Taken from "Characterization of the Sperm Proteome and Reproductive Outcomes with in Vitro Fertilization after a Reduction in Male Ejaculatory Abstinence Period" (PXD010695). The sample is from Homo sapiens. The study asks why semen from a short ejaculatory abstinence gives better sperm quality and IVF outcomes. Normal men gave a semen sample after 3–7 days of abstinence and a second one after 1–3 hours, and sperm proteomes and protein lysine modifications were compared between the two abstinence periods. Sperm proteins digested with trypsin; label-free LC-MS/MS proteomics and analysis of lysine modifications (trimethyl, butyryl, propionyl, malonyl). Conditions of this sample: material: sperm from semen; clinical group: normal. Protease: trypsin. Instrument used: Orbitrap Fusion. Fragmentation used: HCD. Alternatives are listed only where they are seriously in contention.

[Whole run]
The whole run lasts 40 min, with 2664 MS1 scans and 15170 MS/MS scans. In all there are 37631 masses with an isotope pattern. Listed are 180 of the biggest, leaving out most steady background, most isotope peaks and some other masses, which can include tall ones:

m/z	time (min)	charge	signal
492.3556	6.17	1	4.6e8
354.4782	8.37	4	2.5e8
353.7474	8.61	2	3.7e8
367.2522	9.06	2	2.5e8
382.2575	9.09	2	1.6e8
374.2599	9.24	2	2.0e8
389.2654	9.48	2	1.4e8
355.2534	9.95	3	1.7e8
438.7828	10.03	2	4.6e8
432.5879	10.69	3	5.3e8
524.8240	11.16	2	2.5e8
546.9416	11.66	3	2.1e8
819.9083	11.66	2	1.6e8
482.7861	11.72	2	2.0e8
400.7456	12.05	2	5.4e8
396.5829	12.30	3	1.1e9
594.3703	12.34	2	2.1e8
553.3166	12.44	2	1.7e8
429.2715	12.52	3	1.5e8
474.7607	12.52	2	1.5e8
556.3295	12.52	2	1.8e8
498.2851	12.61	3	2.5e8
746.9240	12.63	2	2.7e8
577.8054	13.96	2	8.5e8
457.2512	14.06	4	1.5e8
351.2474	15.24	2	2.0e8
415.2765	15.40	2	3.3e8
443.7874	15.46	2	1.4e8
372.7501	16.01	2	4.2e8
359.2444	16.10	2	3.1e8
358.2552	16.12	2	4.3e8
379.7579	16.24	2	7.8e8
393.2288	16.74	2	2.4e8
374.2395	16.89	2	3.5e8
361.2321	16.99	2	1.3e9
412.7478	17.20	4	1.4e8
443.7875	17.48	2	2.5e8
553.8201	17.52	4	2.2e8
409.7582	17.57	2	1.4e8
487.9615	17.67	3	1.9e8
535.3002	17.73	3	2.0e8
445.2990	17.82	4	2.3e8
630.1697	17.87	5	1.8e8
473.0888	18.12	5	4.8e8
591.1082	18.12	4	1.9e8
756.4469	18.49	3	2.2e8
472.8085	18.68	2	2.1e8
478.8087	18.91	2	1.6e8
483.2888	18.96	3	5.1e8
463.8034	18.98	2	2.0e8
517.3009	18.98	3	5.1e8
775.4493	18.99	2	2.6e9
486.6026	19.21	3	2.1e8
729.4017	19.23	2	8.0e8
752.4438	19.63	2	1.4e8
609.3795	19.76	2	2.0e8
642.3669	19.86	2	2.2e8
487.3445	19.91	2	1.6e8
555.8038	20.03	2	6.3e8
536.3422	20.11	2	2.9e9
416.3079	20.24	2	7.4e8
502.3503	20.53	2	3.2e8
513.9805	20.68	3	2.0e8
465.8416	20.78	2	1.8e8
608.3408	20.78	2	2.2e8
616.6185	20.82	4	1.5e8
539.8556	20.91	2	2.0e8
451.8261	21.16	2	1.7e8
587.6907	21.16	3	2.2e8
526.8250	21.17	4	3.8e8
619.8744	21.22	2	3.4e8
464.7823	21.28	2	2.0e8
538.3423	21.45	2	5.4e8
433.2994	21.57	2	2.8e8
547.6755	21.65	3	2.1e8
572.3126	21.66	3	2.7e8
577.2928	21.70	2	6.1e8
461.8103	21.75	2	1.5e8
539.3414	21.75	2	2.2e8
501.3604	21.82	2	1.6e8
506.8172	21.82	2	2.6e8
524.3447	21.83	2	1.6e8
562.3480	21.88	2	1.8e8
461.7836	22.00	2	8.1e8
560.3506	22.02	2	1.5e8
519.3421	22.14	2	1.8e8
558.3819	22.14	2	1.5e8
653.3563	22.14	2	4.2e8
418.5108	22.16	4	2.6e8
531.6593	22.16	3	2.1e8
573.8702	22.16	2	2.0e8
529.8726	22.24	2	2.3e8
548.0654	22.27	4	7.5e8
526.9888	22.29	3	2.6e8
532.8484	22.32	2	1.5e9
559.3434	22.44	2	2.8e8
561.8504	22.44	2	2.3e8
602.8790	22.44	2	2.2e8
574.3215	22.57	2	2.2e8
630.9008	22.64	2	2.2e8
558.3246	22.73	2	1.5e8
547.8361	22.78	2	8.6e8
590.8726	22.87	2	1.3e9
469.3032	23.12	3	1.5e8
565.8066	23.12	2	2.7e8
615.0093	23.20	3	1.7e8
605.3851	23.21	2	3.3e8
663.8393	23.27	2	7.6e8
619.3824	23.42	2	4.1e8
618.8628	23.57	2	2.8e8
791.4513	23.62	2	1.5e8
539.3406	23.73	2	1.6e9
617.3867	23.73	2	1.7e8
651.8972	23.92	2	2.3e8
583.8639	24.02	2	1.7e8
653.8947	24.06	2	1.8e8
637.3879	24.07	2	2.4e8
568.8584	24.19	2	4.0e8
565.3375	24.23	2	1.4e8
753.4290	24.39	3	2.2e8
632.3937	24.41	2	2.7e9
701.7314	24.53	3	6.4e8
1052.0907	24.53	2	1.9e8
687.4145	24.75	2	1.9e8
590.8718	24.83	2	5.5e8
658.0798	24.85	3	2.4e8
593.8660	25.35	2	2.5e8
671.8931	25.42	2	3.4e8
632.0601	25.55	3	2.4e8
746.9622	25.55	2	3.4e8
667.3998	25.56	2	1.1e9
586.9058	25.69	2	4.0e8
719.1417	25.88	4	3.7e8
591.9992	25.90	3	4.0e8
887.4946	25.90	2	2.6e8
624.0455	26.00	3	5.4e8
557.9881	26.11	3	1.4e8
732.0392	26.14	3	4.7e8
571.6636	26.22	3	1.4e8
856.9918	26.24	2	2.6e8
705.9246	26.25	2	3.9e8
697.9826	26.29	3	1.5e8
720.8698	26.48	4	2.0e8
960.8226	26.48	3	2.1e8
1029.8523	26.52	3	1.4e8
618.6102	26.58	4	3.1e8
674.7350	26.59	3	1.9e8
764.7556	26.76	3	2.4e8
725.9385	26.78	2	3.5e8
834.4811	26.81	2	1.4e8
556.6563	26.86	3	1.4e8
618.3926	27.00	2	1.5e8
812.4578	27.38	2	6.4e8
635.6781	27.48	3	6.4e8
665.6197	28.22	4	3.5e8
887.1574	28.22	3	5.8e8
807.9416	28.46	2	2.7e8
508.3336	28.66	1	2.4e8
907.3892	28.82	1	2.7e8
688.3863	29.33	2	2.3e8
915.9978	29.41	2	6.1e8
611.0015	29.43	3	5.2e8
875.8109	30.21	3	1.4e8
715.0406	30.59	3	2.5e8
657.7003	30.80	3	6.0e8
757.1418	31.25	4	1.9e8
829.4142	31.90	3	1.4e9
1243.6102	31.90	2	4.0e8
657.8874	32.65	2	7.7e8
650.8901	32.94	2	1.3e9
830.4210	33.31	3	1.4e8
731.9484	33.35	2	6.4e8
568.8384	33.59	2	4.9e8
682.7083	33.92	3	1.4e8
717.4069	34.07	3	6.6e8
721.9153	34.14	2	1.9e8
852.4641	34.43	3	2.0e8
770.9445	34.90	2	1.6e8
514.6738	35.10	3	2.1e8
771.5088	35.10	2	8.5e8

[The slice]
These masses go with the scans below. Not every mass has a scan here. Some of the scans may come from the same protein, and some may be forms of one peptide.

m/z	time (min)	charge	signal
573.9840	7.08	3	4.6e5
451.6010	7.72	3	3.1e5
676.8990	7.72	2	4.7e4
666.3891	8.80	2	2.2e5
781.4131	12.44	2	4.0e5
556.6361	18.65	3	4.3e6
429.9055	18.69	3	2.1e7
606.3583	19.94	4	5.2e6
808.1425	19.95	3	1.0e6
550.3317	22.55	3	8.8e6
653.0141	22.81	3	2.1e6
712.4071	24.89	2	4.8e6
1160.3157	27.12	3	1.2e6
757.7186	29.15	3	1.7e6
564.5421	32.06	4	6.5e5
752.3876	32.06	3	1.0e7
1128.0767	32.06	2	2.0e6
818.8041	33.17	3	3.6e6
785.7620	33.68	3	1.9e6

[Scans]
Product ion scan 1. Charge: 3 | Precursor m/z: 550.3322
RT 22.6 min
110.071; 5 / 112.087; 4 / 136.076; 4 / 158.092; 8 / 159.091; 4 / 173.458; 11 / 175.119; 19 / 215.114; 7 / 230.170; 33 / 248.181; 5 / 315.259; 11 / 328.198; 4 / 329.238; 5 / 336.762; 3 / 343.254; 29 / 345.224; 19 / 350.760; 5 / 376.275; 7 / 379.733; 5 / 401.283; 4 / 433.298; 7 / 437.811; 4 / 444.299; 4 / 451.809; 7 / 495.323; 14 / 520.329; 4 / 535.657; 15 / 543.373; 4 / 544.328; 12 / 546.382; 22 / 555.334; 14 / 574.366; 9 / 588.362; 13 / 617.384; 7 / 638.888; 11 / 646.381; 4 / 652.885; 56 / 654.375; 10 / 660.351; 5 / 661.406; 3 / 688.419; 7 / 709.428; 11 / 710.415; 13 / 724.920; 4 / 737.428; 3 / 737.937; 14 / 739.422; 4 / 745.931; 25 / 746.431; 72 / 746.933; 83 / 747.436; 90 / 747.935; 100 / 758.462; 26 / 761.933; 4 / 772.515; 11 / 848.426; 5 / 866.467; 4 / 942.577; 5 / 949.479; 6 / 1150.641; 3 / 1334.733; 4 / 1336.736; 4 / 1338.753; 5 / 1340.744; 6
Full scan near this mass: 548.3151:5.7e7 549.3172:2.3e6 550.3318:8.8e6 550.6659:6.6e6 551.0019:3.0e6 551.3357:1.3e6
Likeliest peptide: [+229.1629]-LK[+229.1629]TTSWELGR
Confidence in the match: firm, 99%
Protein: Alanyl-tRNA editing protein Aarsd1 (AARSD1, Q9BTE6)
Interpreted peaks: 112.087 (Imm-R-NH3); 158.092 (y1-NH3); 159.091 (Imm-W); 175.119 (y1); 215.114 (y2-NH3); 230.170 (tag ion); 315.259 (a1); 328.198 (y3-NH3); 343.254 (b1); 345.224 (y3); 350.760 (b2++); 401.283 (b3++); 451.809 (b4++); 495.323 (b5++); 544.328 (parent-H2O+++); 588.362 (b6++); 652.885 (b7++); 660.351 (y5); 709.428 (b8++); 737.937 (b9++); 848.426 (y7); 949.479 (y8)

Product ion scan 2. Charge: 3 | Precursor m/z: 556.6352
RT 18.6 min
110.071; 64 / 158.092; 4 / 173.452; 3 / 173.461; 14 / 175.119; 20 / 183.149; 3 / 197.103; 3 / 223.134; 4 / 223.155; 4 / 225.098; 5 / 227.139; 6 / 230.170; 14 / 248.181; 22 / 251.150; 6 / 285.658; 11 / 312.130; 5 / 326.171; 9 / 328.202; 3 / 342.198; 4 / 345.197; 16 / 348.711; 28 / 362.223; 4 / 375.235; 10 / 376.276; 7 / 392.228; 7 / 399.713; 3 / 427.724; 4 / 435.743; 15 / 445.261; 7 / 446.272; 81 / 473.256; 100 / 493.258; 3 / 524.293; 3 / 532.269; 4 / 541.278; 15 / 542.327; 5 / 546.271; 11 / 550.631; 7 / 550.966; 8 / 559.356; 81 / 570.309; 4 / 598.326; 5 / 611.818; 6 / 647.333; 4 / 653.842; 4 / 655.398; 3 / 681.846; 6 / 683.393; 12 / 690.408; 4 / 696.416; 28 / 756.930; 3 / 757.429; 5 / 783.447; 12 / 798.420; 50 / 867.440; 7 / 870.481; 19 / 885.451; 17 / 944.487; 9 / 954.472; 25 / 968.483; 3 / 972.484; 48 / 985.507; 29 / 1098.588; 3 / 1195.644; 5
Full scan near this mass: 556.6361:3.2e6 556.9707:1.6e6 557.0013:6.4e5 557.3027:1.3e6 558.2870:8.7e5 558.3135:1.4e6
Likeliest peptide: [+229.1629]-DQPLDSSHIASIR
Confidence in the match: firm, 99%
Protein: 5-oxoprolinase (OPLAH, O14841)
Interpreted peaks: 110.071 (Imm-H); 158.092 (y1-NH3); 175.119 (y1); 197.103 (SH-CO internal); 223.155 (HI-CO internal); 225.098 (SH internal); 230.170 (tag ion); 251.150 (HI internal); 312.130 (SSH internal); 326.171 (PLD internal); 345.197 (b1); 348.711 (y6++); 375.235 (y3); 392.228 (y7++); 435.743 (y8++); 445.261 (a2); 446.272 (y4); 473.256 (b2); 493.258 (y9++); 542.327 (y5-NH3); 546.271 (b8-H2O++); 550.631 (parent-H2O+++); 550.966 (parent-NH3+++); 559.356 (y5); 570.309 (b3); 598.326 (y11++); 611.818 (b9++); 647.333 (b10++); 653.842 (y12-NH3++); 655.398 (a4); 681.846 (b11-H2O++); 683.393 (b4); 696.416 (y6); 783.447 (y7); 798.420 (b5); 867.440 (b6-H2O); 870.481 (y8); 885.451 (b6); 944.487 (a7); 954.472 (b7-H2O); 968.483 (y9-NH3); 972.484 (b7); 985.507 (y9); 1098.588 (y10); 1195.644 (y11)

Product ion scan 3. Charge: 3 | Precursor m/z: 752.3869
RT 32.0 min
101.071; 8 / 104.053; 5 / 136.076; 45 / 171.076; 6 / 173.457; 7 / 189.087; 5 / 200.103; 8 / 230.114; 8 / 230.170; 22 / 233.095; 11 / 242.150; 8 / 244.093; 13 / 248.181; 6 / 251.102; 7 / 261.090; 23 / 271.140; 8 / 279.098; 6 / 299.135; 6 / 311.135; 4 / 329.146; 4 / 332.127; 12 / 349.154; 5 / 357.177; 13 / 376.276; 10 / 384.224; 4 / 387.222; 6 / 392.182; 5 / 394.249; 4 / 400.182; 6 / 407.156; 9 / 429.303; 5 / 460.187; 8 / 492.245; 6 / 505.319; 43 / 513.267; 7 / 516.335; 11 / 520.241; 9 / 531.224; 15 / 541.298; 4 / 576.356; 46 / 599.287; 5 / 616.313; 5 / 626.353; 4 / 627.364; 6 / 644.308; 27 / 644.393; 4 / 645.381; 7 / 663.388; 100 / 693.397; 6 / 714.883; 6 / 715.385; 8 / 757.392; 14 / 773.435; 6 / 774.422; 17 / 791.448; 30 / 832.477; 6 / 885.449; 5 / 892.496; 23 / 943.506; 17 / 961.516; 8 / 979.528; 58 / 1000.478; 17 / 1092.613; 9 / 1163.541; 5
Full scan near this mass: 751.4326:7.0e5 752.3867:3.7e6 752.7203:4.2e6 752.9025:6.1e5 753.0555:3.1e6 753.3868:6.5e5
Likeliest peptide: MEAQALLQDYISTQSAK[+229.1629]E
Confidence in the match: firm, 99%
Protein: Alanyl-tRNA editing protein Aarsd1 (AARSD1, Q9BTE6)
Interpreted peaks: 101.071 (Imm-Q); 104.053 (Imm-M); 136.076 (Imm-Y); 171.076 (ST-H2O internal); 189.087 (ST internal); 200.103 (AQ internal); 230.114 (TQ internal); 230.170 (tag ion); 233.095 (a2); 242.150 (LQ internal); 244.093 (QD internal); 251.102 (DY-CO internal); 261.090 (b2); 271.140 (AQA internal); 279.098 (DY internal); 311.135 (EAQ-H2O internal); 329.146 (EAQ internal); 332.127 (b3); 357.177 (LQD internal); 384.224 (AQAL internal); 387.222 (y5-H2O++); 392.182 (DYI internal); 400.182 (EAQA internal); 407.156 (QDY internal); 429.303 (AK[+229.1629] internal); 460.187 (b4); 505.319 (y2); 516.335 (SAK[+229.1629] internal); 520.241 (LQDY internal); 531.224 (b5); 576.356 (y3); 616.313 (a6); 644.308 (b6); 644.393 (QSAK[+229.1629] internal); 645.381 (y4-H2O); 663.388 (y4); 757.392 (b7); 773.435 (y5-H2O); 774.422 (y5-NH3); 791.448 (y5); 885.449 (b8); 892.496 (y6); 961.516 (y7-H2O); 979.528 (y7); 1000.478 (b9); 1092.613 (y8); 1163.541 (b10)

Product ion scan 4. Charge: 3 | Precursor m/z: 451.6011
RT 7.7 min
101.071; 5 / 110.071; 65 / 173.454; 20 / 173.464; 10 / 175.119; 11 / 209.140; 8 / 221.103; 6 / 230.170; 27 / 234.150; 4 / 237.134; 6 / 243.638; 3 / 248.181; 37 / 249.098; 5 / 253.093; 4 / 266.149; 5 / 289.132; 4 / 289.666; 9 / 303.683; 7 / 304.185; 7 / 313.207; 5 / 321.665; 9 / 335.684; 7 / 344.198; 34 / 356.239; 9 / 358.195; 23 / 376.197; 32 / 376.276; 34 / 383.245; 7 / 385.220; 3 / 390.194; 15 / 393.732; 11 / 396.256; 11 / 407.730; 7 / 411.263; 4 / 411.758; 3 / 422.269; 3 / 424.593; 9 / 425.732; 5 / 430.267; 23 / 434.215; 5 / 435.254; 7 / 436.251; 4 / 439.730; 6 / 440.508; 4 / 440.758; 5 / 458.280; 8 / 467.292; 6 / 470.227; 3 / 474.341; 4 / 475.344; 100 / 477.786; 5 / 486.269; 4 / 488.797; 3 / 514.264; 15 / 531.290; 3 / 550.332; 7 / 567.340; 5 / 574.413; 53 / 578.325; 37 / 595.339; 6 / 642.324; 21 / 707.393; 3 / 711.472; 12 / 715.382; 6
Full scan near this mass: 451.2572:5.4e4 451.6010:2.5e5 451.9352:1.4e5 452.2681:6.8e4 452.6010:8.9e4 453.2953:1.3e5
Likeliest peptide: [+229.1629]-M[+15.9949]HQHVVK[+229.1629]
Confidence in the match: firm, 99%
Protein: Type 1 phosphatidylinositol 4,5-bisphosphate 4-phosphatase (PIP4P1, Q86T03)
Interpreted peaks: 101.071 (Imm-Q); 110.071 (Imm-H); 209.140 (HV-CO internal); 230.170 (tag ion); 237.134 (HV internal); 321.665 (b3++); 356.239 (y4++); 376.276 (y1); 390.194 (b4++); 411.758 (y5-NH3++); 430.267 (parent-CH4SO+++); 439.730 (b5++); 475.344 (y2); 486.269 (a2); 488.797 (y6++); 514.264 (b2); 574.413 (y3); 578.325 (b3-CH4SO); 642.324 (b3); 711.472 (y4); 715.382 (b4-CH4SO)

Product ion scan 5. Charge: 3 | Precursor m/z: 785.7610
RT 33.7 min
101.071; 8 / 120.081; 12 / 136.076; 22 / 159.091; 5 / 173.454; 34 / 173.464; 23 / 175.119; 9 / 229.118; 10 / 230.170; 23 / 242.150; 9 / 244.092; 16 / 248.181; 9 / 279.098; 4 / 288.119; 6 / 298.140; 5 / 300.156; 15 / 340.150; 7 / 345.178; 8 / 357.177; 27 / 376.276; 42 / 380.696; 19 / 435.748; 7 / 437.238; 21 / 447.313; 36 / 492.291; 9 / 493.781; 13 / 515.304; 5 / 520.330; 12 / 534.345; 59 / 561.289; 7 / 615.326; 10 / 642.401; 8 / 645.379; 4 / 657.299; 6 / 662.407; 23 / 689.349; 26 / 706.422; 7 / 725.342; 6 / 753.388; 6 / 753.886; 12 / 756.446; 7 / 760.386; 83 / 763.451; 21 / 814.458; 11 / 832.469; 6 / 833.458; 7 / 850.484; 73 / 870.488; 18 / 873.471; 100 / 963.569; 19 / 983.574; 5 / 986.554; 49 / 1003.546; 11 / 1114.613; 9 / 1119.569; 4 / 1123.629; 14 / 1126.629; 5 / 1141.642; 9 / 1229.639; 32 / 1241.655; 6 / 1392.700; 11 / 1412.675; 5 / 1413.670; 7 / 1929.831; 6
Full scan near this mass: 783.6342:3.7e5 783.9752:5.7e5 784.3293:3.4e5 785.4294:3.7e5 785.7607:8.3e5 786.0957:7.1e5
Likeliest peptide: [+229.1629]-MEAQALLQDYISTQSAK[+229.1629]
Confidence in the match: firm, 99%
Protein: Alanyl-tRNA editing protein Aarsd1 (AARSD1, Q9BTE6)
Interpreted peaks: 101.071 (Imm-Q); 136.076 (Imm-Y); 230.170 (tag ion); 242.150 (LQ internal); 244.092 (QD internal); 279.098 (DY internal); 357.177 (LQD internal); 376.276 (y1); 447.313 (y2); 534.345 (y3); 561.289 (b3); 645.379 (y4-NH3); 662.407 (y4); 689.349 (b4); 760.386 (b5); 763.451 (y5); 832.469 (y6-H2O); 833.458 (y6-NH3); 850.484 (y6); 873.471 (b6); 963.569 (y7); 986.554 (b7); 1114.613 (b8); 1126.629 (y8); 1229.639 (b9); 1241.655 (y9); 1392.700 (b10)

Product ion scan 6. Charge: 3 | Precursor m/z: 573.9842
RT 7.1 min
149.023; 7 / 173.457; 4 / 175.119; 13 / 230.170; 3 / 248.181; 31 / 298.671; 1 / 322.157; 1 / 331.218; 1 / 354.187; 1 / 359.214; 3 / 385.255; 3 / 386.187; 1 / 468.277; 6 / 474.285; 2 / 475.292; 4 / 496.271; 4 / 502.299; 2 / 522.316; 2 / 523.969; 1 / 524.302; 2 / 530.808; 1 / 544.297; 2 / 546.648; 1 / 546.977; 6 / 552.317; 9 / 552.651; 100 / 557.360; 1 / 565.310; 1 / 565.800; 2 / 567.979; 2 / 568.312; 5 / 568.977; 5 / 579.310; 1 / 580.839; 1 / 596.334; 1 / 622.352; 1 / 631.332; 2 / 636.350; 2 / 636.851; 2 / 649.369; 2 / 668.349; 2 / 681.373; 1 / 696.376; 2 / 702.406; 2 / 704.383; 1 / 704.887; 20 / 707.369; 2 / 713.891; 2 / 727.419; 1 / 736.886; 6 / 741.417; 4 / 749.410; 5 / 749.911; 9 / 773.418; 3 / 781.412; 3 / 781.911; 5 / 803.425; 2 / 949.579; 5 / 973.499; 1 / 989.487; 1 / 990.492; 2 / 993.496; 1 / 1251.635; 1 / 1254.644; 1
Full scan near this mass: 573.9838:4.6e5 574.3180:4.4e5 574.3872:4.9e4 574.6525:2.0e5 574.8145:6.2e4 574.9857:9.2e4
Likeliest peptide: unassigned

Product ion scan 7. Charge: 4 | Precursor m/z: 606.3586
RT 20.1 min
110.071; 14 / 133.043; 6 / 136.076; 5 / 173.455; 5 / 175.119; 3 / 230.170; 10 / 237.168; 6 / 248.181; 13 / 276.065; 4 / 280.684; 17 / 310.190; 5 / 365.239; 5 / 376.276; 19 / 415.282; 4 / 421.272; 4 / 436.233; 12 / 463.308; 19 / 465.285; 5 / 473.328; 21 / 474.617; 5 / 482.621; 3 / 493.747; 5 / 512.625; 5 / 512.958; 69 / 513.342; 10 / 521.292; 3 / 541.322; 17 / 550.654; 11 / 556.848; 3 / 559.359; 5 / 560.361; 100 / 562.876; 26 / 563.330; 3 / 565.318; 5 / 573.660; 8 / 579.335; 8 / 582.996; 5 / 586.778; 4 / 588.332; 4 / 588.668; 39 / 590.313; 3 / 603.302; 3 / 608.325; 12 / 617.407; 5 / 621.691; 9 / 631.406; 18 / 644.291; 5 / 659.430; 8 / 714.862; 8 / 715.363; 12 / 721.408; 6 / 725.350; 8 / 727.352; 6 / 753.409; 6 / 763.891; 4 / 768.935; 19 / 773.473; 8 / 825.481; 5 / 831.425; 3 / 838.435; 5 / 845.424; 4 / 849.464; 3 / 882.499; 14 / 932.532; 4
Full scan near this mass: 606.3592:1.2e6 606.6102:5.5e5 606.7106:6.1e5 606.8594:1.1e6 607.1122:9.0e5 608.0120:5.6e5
Likeliest peptide: [+229.1629]-EIK[+229.1629]PVVHC[+57.0215]DINVPSK[+229.1629]
Confidence in the match: firm, 99%
Protein: Doublecortin domain-containing protein 2C (DCDC2C, A8MYV0)
Interpreted peaks: 110.071 (Imm-H); 133.043 (Imm-C(cam)); 230.170 (tag ion); 276.065 (C[+57.0215]D internal); 280.684 (y3++); 376.276 (y1); 415.282 (b3++); 421.272 (b7+++); 463.308 (y2); 474.617 (b8+++); 512.958 (b9+++); 513.342 (b5++); 550.654 (b10+++); 560.361 (y3); 562.876 (b6++); 588.668 (b11+++); 621.691 (b12+++); 631.406 (b7++); 659.430 (y4); 768.935 (b9++); 773.473 (y5); 825.481 (b10++); 882.499 (b11++)

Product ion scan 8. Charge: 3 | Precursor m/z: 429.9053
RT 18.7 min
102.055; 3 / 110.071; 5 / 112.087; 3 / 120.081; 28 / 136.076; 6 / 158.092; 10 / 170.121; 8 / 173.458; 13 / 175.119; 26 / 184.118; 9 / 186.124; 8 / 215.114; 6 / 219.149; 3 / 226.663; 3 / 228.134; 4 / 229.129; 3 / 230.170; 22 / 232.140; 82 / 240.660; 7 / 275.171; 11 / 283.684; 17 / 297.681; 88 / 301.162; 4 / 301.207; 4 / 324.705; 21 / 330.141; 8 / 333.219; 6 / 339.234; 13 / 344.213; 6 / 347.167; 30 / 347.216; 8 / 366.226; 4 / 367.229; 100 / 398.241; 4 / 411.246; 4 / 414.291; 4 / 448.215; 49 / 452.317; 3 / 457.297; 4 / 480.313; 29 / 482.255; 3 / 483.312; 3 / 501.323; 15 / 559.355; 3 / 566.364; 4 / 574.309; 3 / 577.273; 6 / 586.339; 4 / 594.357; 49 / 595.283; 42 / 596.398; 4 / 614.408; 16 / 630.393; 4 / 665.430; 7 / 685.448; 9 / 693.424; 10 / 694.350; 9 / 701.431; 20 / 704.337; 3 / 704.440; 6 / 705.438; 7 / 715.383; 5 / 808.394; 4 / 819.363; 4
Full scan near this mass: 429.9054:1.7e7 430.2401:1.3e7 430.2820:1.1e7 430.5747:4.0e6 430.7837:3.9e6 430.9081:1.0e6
Likeliest peptide: [+229.1629]-HINVFTN[+0.9840]GR
Confidence in the match: firm, 99%
Protein: Doublecortin domain-containing protein 2C (DCDC2C, A8MYV0)
Interpreted peaks: 110.071 (Imm-H); 112.087 (Imm-R-NH3); 120.081 (Imm-F); 158.092 (y1-NH3); 175.119 (y1); 184.118 (b1++); 215.114 (y2-NH3); 228.134 (IN internal); 230.170 (tag ion); 232.140 (y2); 240.660 (b2++); 297.681 (b3++); 330.141 (y3-NH3); 339.234 (a1); 347.167 (y3); 347.216 (b4++); 367.229 (b1); 448.215 (y4); 452.317 (a2); 480.313 (b2); 566.364 (a3); 577.273 (y5-H2O); 594.357 (b3); 595.283 (y5); 665.430 (a4); 693.424 (b4); 694.350 (y6); 808.394 (y7)

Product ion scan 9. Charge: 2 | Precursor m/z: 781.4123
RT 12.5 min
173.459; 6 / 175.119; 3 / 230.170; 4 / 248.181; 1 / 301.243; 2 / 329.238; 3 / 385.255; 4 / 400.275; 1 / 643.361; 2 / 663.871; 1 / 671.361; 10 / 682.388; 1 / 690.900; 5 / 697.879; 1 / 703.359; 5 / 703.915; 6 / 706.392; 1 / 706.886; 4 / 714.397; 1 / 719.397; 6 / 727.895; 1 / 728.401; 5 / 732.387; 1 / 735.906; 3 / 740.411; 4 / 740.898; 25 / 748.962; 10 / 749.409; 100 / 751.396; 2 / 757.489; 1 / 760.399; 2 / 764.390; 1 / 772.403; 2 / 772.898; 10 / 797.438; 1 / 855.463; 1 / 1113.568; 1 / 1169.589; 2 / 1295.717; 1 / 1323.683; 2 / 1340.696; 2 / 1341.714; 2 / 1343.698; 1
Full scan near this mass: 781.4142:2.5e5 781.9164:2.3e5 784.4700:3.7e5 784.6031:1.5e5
Likeliest peptide: [+229.1629]-VANEAM[+15.9949]C[+57.0215]RPIR
Confidence in the match: good, 90%
Protein: 5-oxoprolinase (OPLAH, O14841)
Interpreted peaks: 175.119 (y1); 230.170 (tag ion); 301.243 (a1); 329.238 (b1); 385.255 (y3); 400.275 (b2); 643.361 (b4); 714.397 (b5); 749.409 (parent-CH4SO++); 772.403 (parent-H2O++); 772.898 (parent-NH3++); 797.438 (b6-CH4SO); 855.463 (y7-CH4SO); 1113.568 (b8-CH4SO); 1169.589 (y10-CH4SO)

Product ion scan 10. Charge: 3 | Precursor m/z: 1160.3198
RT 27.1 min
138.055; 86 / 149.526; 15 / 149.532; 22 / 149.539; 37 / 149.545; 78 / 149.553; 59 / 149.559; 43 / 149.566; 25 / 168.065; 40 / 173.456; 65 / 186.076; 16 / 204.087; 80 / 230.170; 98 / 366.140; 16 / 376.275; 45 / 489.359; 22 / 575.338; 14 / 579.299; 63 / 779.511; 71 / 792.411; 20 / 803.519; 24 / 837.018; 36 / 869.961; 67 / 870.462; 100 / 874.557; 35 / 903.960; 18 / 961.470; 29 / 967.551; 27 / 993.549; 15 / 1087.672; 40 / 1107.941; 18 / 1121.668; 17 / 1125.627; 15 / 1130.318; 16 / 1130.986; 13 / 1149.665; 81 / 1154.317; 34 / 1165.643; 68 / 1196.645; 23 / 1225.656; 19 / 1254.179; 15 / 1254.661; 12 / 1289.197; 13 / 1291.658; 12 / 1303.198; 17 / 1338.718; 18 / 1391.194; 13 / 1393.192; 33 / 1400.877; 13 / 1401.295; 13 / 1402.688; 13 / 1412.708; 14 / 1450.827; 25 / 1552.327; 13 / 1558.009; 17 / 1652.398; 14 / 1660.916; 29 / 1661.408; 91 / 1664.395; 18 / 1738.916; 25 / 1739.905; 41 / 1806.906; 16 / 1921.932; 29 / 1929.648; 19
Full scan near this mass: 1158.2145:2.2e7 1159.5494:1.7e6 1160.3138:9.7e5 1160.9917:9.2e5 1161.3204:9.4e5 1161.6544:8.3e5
Likeliest peptide: [+229.1629]-SFDVNK[+229.1629]PGC[+57.0215]EVDDLK[+229.1629]GGVAGGSILK[+229.1629]
Confidence in the match: good, 90%
Protein: Eukaryotic translation initiation factor 2 subunit 3 (EIF2S3, P41091) (or a close relative)
Interpreted peaks: 230.170 (tag ion); 376.275 (y1); 489.359 (y2); 575.338 (b6++); 579.299 (b3); 779.511 (y12++); 792.411 (b5); 803.519 (y6); 837.018 (y13++); 874.557 (y7); 903.960 (b12++); 961.470 (b13++); 967.551 (y22+++); 1087.672 (y10); 1121.668 (a6); 1149.665 (b6); 1154.317 (parent-H2O+++); 1165.643 (y19++); 1196.645 (b15++); 1303.198 (b18++); 1338.718 (b19++); 1401.295 (y21++); 1450.827 (y22++); 1552.327 (b24++); 1558.009 (y12); 1806.906 (b12); 1921.932 (b13)

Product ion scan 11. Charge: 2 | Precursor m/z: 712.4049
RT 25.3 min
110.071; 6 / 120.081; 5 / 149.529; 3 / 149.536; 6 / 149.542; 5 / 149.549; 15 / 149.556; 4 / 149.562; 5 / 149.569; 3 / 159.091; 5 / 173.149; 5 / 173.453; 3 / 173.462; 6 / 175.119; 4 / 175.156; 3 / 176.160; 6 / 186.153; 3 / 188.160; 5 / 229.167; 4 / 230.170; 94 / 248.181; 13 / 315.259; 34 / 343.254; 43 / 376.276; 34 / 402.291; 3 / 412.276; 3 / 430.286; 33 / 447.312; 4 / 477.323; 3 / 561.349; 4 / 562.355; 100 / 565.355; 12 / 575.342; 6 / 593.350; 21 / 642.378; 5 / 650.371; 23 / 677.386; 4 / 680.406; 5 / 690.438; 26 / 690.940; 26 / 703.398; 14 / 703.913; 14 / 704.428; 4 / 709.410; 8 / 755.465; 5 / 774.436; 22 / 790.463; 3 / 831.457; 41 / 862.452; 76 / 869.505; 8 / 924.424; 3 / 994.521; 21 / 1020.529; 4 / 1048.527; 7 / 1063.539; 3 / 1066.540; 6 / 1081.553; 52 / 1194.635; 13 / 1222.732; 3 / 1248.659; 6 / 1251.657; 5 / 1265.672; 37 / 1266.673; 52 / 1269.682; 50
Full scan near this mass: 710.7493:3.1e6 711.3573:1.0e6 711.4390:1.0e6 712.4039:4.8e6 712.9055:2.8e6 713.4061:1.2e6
Likeliest peptide: [+229.1629]-ISYGPDWK[+229.1629]
Confidence in the match: firm, 99%
Protein: Beta-hexosaminidase subunit alpha (HEXA, P06865)
Interpreted peaks: 159.091 (Imm-W); 230.170 (tag ion); 315.259 (a1); 343.254 (b1); 376.276 (y1); 402.291 (a2); 412.276 (b2-H2O); 430.286 (b2); 562.355 (y2); 565.355 (a3); 575.342 (b3-H2O); 593.350 (b3); 650.371 (b4); 677.386 (y3); 703.398 (parent-H2O++); 774.436 (y4); 831.457 (y5); 862.452 (b6); 994.521 (y6); 1020.529 (a7); 1048.527 (b7); 1063.539 (y7-H2O); 1081.553 (y7)

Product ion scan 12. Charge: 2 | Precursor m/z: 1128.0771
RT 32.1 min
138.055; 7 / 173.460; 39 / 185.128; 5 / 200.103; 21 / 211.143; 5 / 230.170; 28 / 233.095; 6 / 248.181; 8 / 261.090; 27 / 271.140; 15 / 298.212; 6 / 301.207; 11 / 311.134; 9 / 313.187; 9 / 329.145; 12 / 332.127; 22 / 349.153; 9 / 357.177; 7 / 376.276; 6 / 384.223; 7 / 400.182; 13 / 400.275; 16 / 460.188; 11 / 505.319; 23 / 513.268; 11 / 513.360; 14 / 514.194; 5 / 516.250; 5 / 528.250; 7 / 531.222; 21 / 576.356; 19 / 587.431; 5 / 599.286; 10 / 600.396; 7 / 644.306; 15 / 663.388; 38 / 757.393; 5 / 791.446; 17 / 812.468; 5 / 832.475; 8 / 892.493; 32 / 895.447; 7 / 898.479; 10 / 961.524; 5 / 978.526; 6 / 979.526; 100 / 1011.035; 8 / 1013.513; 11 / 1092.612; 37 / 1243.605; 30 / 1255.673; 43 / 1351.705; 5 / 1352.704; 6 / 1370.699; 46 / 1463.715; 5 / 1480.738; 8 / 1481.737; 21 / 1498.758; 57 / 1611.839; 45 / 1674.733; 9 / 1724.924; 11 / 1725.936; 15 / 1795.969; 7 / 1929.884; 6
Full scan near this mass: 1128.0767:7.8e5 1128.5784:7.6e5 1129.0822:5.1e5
The same neutral mass as scan 3, at another charge and at about the same time. The peaks in common include that scan's b7, y2, y3, y4, y5, y6, y7 and y8.
Likeliest peptide: MEAQALLQDYISTQSAK[+229.1629]E
Confidence in the match: firm, 99%
Protein: Alanyl-tRNA editing protein Aarsd1 (AARSD1, Q9BTE6)
Interpreted peaks: 185.128 (AL internal); 200.103 (AQ internal); 230.170 (tag ion); 233.095 (a2); 261.090 (b2); 271.140 (AQA internal); 298.212 (ALL internal); 311.134 (EAQ-H2O internal); 313.187 (QAL internal); 329.145 (EAQ internal); 332.127 (b3); 357.177 (LQD internal); 384.223 (AQAL internal); 400.182 (EAQA internal); 460.188 (b4); 505.319 (y2); 514.194 (b5-NH3); 531.222 (b5); 576.356 (y3); 644.306 (b6); 663.388 (y4); 757.393 (b7); 791.446 (y5); 892.493 (y6); 898.479 (y14++); 979.526 (y7); 1092.612 (y8); 1255.673 (y9); 1370.699 (y10); 1480.738 (y11-H2O); 1481.737 (y11-NH3); 1498.758 (y11); 1611.839 (y12); 1724.924 (y13); 1725.936 (y13 13C); 1795.969 (y14)

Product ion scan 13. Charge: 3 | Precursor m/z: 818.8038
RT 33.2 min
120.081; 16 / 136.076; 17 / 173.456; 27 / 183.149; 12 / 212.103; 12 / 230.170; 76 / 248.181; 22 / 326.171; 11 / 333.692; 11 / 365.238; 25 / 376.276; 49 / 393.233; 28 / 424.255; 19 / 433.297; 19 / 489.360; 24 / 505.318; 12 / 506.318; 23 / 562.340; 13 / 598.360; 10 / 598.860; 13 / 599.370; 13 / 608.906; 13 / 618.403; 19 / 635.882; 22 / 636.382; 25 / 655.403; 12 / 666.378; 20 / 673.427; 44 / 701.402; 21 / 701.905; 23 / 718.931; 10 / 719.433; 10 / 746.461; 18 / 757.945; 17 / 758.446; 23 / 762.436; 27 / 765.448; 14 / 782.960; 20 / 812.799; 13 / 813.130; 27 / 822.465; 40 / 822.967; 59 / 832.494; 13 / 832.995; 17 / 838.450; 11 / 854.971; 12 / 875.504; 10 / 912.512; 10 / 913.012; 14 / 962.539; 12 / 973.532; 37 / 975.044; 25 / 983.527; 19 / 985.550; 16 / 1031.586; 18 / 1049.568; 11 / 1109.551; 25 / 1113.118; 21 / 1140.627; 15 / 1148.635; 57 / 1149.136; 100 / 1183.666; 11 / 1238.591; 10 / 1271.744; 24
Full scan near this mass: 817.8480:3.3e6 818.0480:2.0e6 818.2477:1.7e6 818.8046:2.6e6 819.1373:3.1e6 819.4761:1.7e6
Likeliest peptide: [+229.1629]-YISQC[+57.0215]IDEIK[+229.1629]QELK[+229.1629]
Confidence in the match: firm, 99%
Protein: AP-3 complex subunit delta-1 (AP3D1, O14617)
Interpreted peaks: 136.076 (Imm-Y); 230.170 (tag ion); 365.238 (a1); 376.276 (y1); 393.233 (b1); 489.360 (y2); 506.318 (b2); 608.906 (y6++); 618.403 (y3); 673.427 (y7++); 746.461 (y4); 812.799 (parent-H2O+++); 813.130 (parent-NH3+++); 854.971 (b10++); 975.044 (y12++); 983.527 (b12++); 1031.586 (y13++); 1109.551 (b7); 1238.591 (b8)

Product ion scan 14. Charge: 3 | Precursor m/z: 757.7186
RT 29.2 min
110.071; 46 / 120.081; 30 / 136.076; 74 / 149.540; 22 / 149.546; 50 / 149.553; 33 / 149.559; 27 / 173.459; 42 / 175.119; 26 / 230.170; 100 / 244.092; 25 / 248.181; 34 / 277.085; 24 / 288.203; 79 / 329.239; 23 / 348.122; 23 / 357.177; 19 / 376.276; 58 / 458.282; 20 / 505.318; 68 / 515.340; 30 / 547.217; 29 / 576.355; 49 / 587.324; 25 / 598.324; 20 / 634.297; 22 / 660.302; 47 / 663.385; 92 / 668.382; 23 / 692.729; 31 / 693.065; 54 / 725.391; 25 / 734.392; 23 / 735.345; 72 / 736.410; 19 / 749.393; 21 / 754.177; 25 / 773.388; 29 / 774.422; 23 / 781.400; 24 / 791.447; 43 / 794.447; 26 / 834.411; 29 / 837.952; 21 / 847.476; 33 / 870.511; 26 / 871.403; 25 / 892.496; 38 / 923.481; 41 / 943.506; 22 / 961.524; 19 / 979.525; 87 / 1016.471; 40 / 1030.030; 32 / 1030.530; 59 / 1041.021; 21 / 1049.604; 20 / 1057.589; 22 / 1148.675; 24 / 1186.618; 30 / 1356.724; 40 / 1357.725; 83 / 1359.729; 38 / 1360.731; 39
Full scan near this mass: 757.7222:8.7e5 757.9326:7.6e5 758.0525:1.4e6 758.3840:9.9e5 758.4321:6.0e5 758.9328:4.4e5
Against scan 12, the neutral mass is about 15.99 Da heavier. Recurring here: that scan's y2, y3, y4, y5, y6 and y7. Moved by the same mass: that scan's b2 to 277.085, b3 to 348.122, b5 to 547.217, b6 to 660.302, b7 to 773.388.
Likeliest peptide: M[+15.9949]EAQALLQDYISTQSAK[+229.1629]E
Confidence in the match: firm, 99%
Protein: Alanyl-tRNA editing protein Aarsd1 (AARSD1, Q9BTE6)
Interpreted peaks: 136.076 (Imm-Y); 230.170 (tag ion); 277.085 (b2); 348.122 (b3); 357.177 (LQD internal); 505.318 (y2); 547.217 (b5); 576.355 (y3); 660.302 (b6); 663.385 (y4); 773.388 (b7); 774.422 (y5-NH3); 791.447 (y5); 892.496 (y6); 979.525 (y7); 1016.471 (b9)

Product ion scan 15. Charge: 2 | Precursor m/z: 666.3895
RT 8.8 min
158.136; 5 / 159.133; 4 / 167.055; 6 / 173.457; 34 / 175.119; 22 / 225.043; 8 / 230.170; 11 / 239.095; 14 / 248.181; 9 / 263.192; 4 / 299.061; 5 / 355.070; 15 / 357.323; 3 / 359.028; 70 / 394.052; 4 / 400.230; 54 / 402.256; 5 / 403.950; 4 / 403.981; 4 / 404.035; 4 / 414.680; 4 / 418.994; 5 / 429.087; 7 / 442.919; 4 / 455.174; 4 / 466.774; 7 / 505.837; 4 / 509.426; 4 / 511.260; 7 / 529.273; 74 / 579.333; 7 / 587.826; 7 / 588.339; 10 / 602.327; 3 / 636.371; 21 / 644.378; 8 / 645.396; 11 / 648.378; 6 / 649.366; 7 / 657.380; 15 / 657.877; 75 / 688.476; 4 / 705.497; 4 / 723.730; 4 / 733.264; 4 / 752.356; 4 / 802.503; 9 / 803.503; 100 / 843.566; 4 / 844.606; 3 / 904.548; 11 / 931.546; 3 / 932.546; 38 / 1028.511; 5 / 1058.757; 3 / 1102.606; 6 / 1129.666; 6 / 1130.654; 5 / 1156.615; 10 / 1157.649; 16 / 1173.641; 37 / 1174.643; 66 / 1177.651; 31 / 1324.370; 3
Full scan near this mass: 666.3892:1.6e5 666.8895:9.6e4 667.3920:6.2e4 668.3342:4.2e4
Likeliest peptide: [+229.1629]-TK[+229.1629]DEPQR
Confidence in the match: tentative, 60%
Competing matches: another sequence or form (tentative, 40%)
Protein: CD9 antigen (CD9, P21926), if the peptide is right
Interpreted peaks: 175.119 (y1); 230.170 (tag ion); 400.230 (y3); 466.774 (b4++); 511.260 (y4-H2O); 529.273 (y4); 579.333 (b6++); 657.380 (parent-H2O++); 657.877 (parent-NH3++); 688.476 (b2); 803.503 (b3); 904.548 (a4); 932.546 (b4); 1129.666 (a6); 1157.649 (b6)

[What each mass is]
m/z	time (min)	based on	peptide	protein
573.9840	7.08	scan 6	unassigned	-
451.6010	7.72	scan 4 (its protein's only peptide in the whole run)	[+229.1629]-M[+15.9949]HQHVVK[+229.1629]	PIP4P1 (rests on one peptide)
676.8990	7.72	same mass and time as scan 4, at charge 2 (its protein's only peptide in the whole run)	[+229.1629]-M[+15.9949]HQHVVK[+229.1629]	PIP4P1 (rests on one peptide)
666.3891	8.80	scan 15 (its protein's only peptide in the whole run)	[+229.1629]-TK[+229.1629]DEPQR (uncertain)	CD9, if the peptide is right (rests on one peptide)
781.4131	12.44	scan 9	[+229.1629]-VANEAM[+15.9949]C[+57.0215]RPIR	OPLAH
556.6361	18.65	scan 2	[+229.1629]-DQPLDSSHIASIR	OPLAH
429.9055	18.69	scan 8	[+229.1629]-HINVFTN[+0.9840]GR	DCDC2C
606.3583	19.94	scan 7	[+229.1629]-EIK[+229.1629]PVVHC[+57.0215]DINVPSK[+229.1629]	DCDC2C
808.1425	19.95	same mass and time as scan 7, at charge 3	[+229.1629]-EIK[+229.1629]PVVHC[+57.0215]DINVPSK[+229.1629]	DCDC2C
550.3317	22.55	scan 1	[+229.1629]-LK[+229.1629]TTSWELGR	AARSD1
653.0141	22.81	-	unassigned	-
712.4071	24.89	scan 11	[+229.1629]-ISYGPDWK[+229.1629]	HEXA
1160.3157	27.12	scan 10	[+229.1629]-SFDVNK[+229.1629]PGC[+57.0215]EVDDLK[+229.1629]GGVAGGSILK[+229.1629]	EIF2S3 (or a close relative)
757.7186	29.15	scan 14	M[+15.9949]EAQALLQDYISTQSAK[+229.1629]E	AARSD1
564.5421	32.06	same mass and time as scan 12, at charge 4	MEAQALLQDYISTQSAK[+229.1629]E	AARSD1
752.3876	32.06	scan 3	MEAQALLQDYISTQSAK[+229.1629]E	AARSD1
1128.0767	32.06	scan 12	MEAQALLQDYISTQSAK[+229.1629]E	AARSD1
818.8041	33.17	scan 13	[+229.1629]-YISQC[+57.0215]IDEIK[+229.1629]QELK[+229.1629]	AP3D1
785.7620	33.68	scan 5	[+229.1629]-MEAQALLQDYISTQSAK[+229.1629]	AARSD1

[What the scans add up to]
- Scans 1, 3, 5, 12 and 14: 3 peptides of Alanyl-tRNA editing protein Aarsd1 (AARSD1, Q9BTE6). These scans cover residues 125-134 and 395-412 of its 412 residues.
- Scans 2 and 9: 2 peptides of 5-oxoprolinase (OPLAH, O14841). These scans cover residues 66-78 and 460-470 of its 1288 residues.
- Scans 7 and 8: 2 peptides of Doublecortin domain-containing protein 2C (DCDC2C, A8MYV0). These scans cover residues 113-127 and 137-145 of its 364 residues.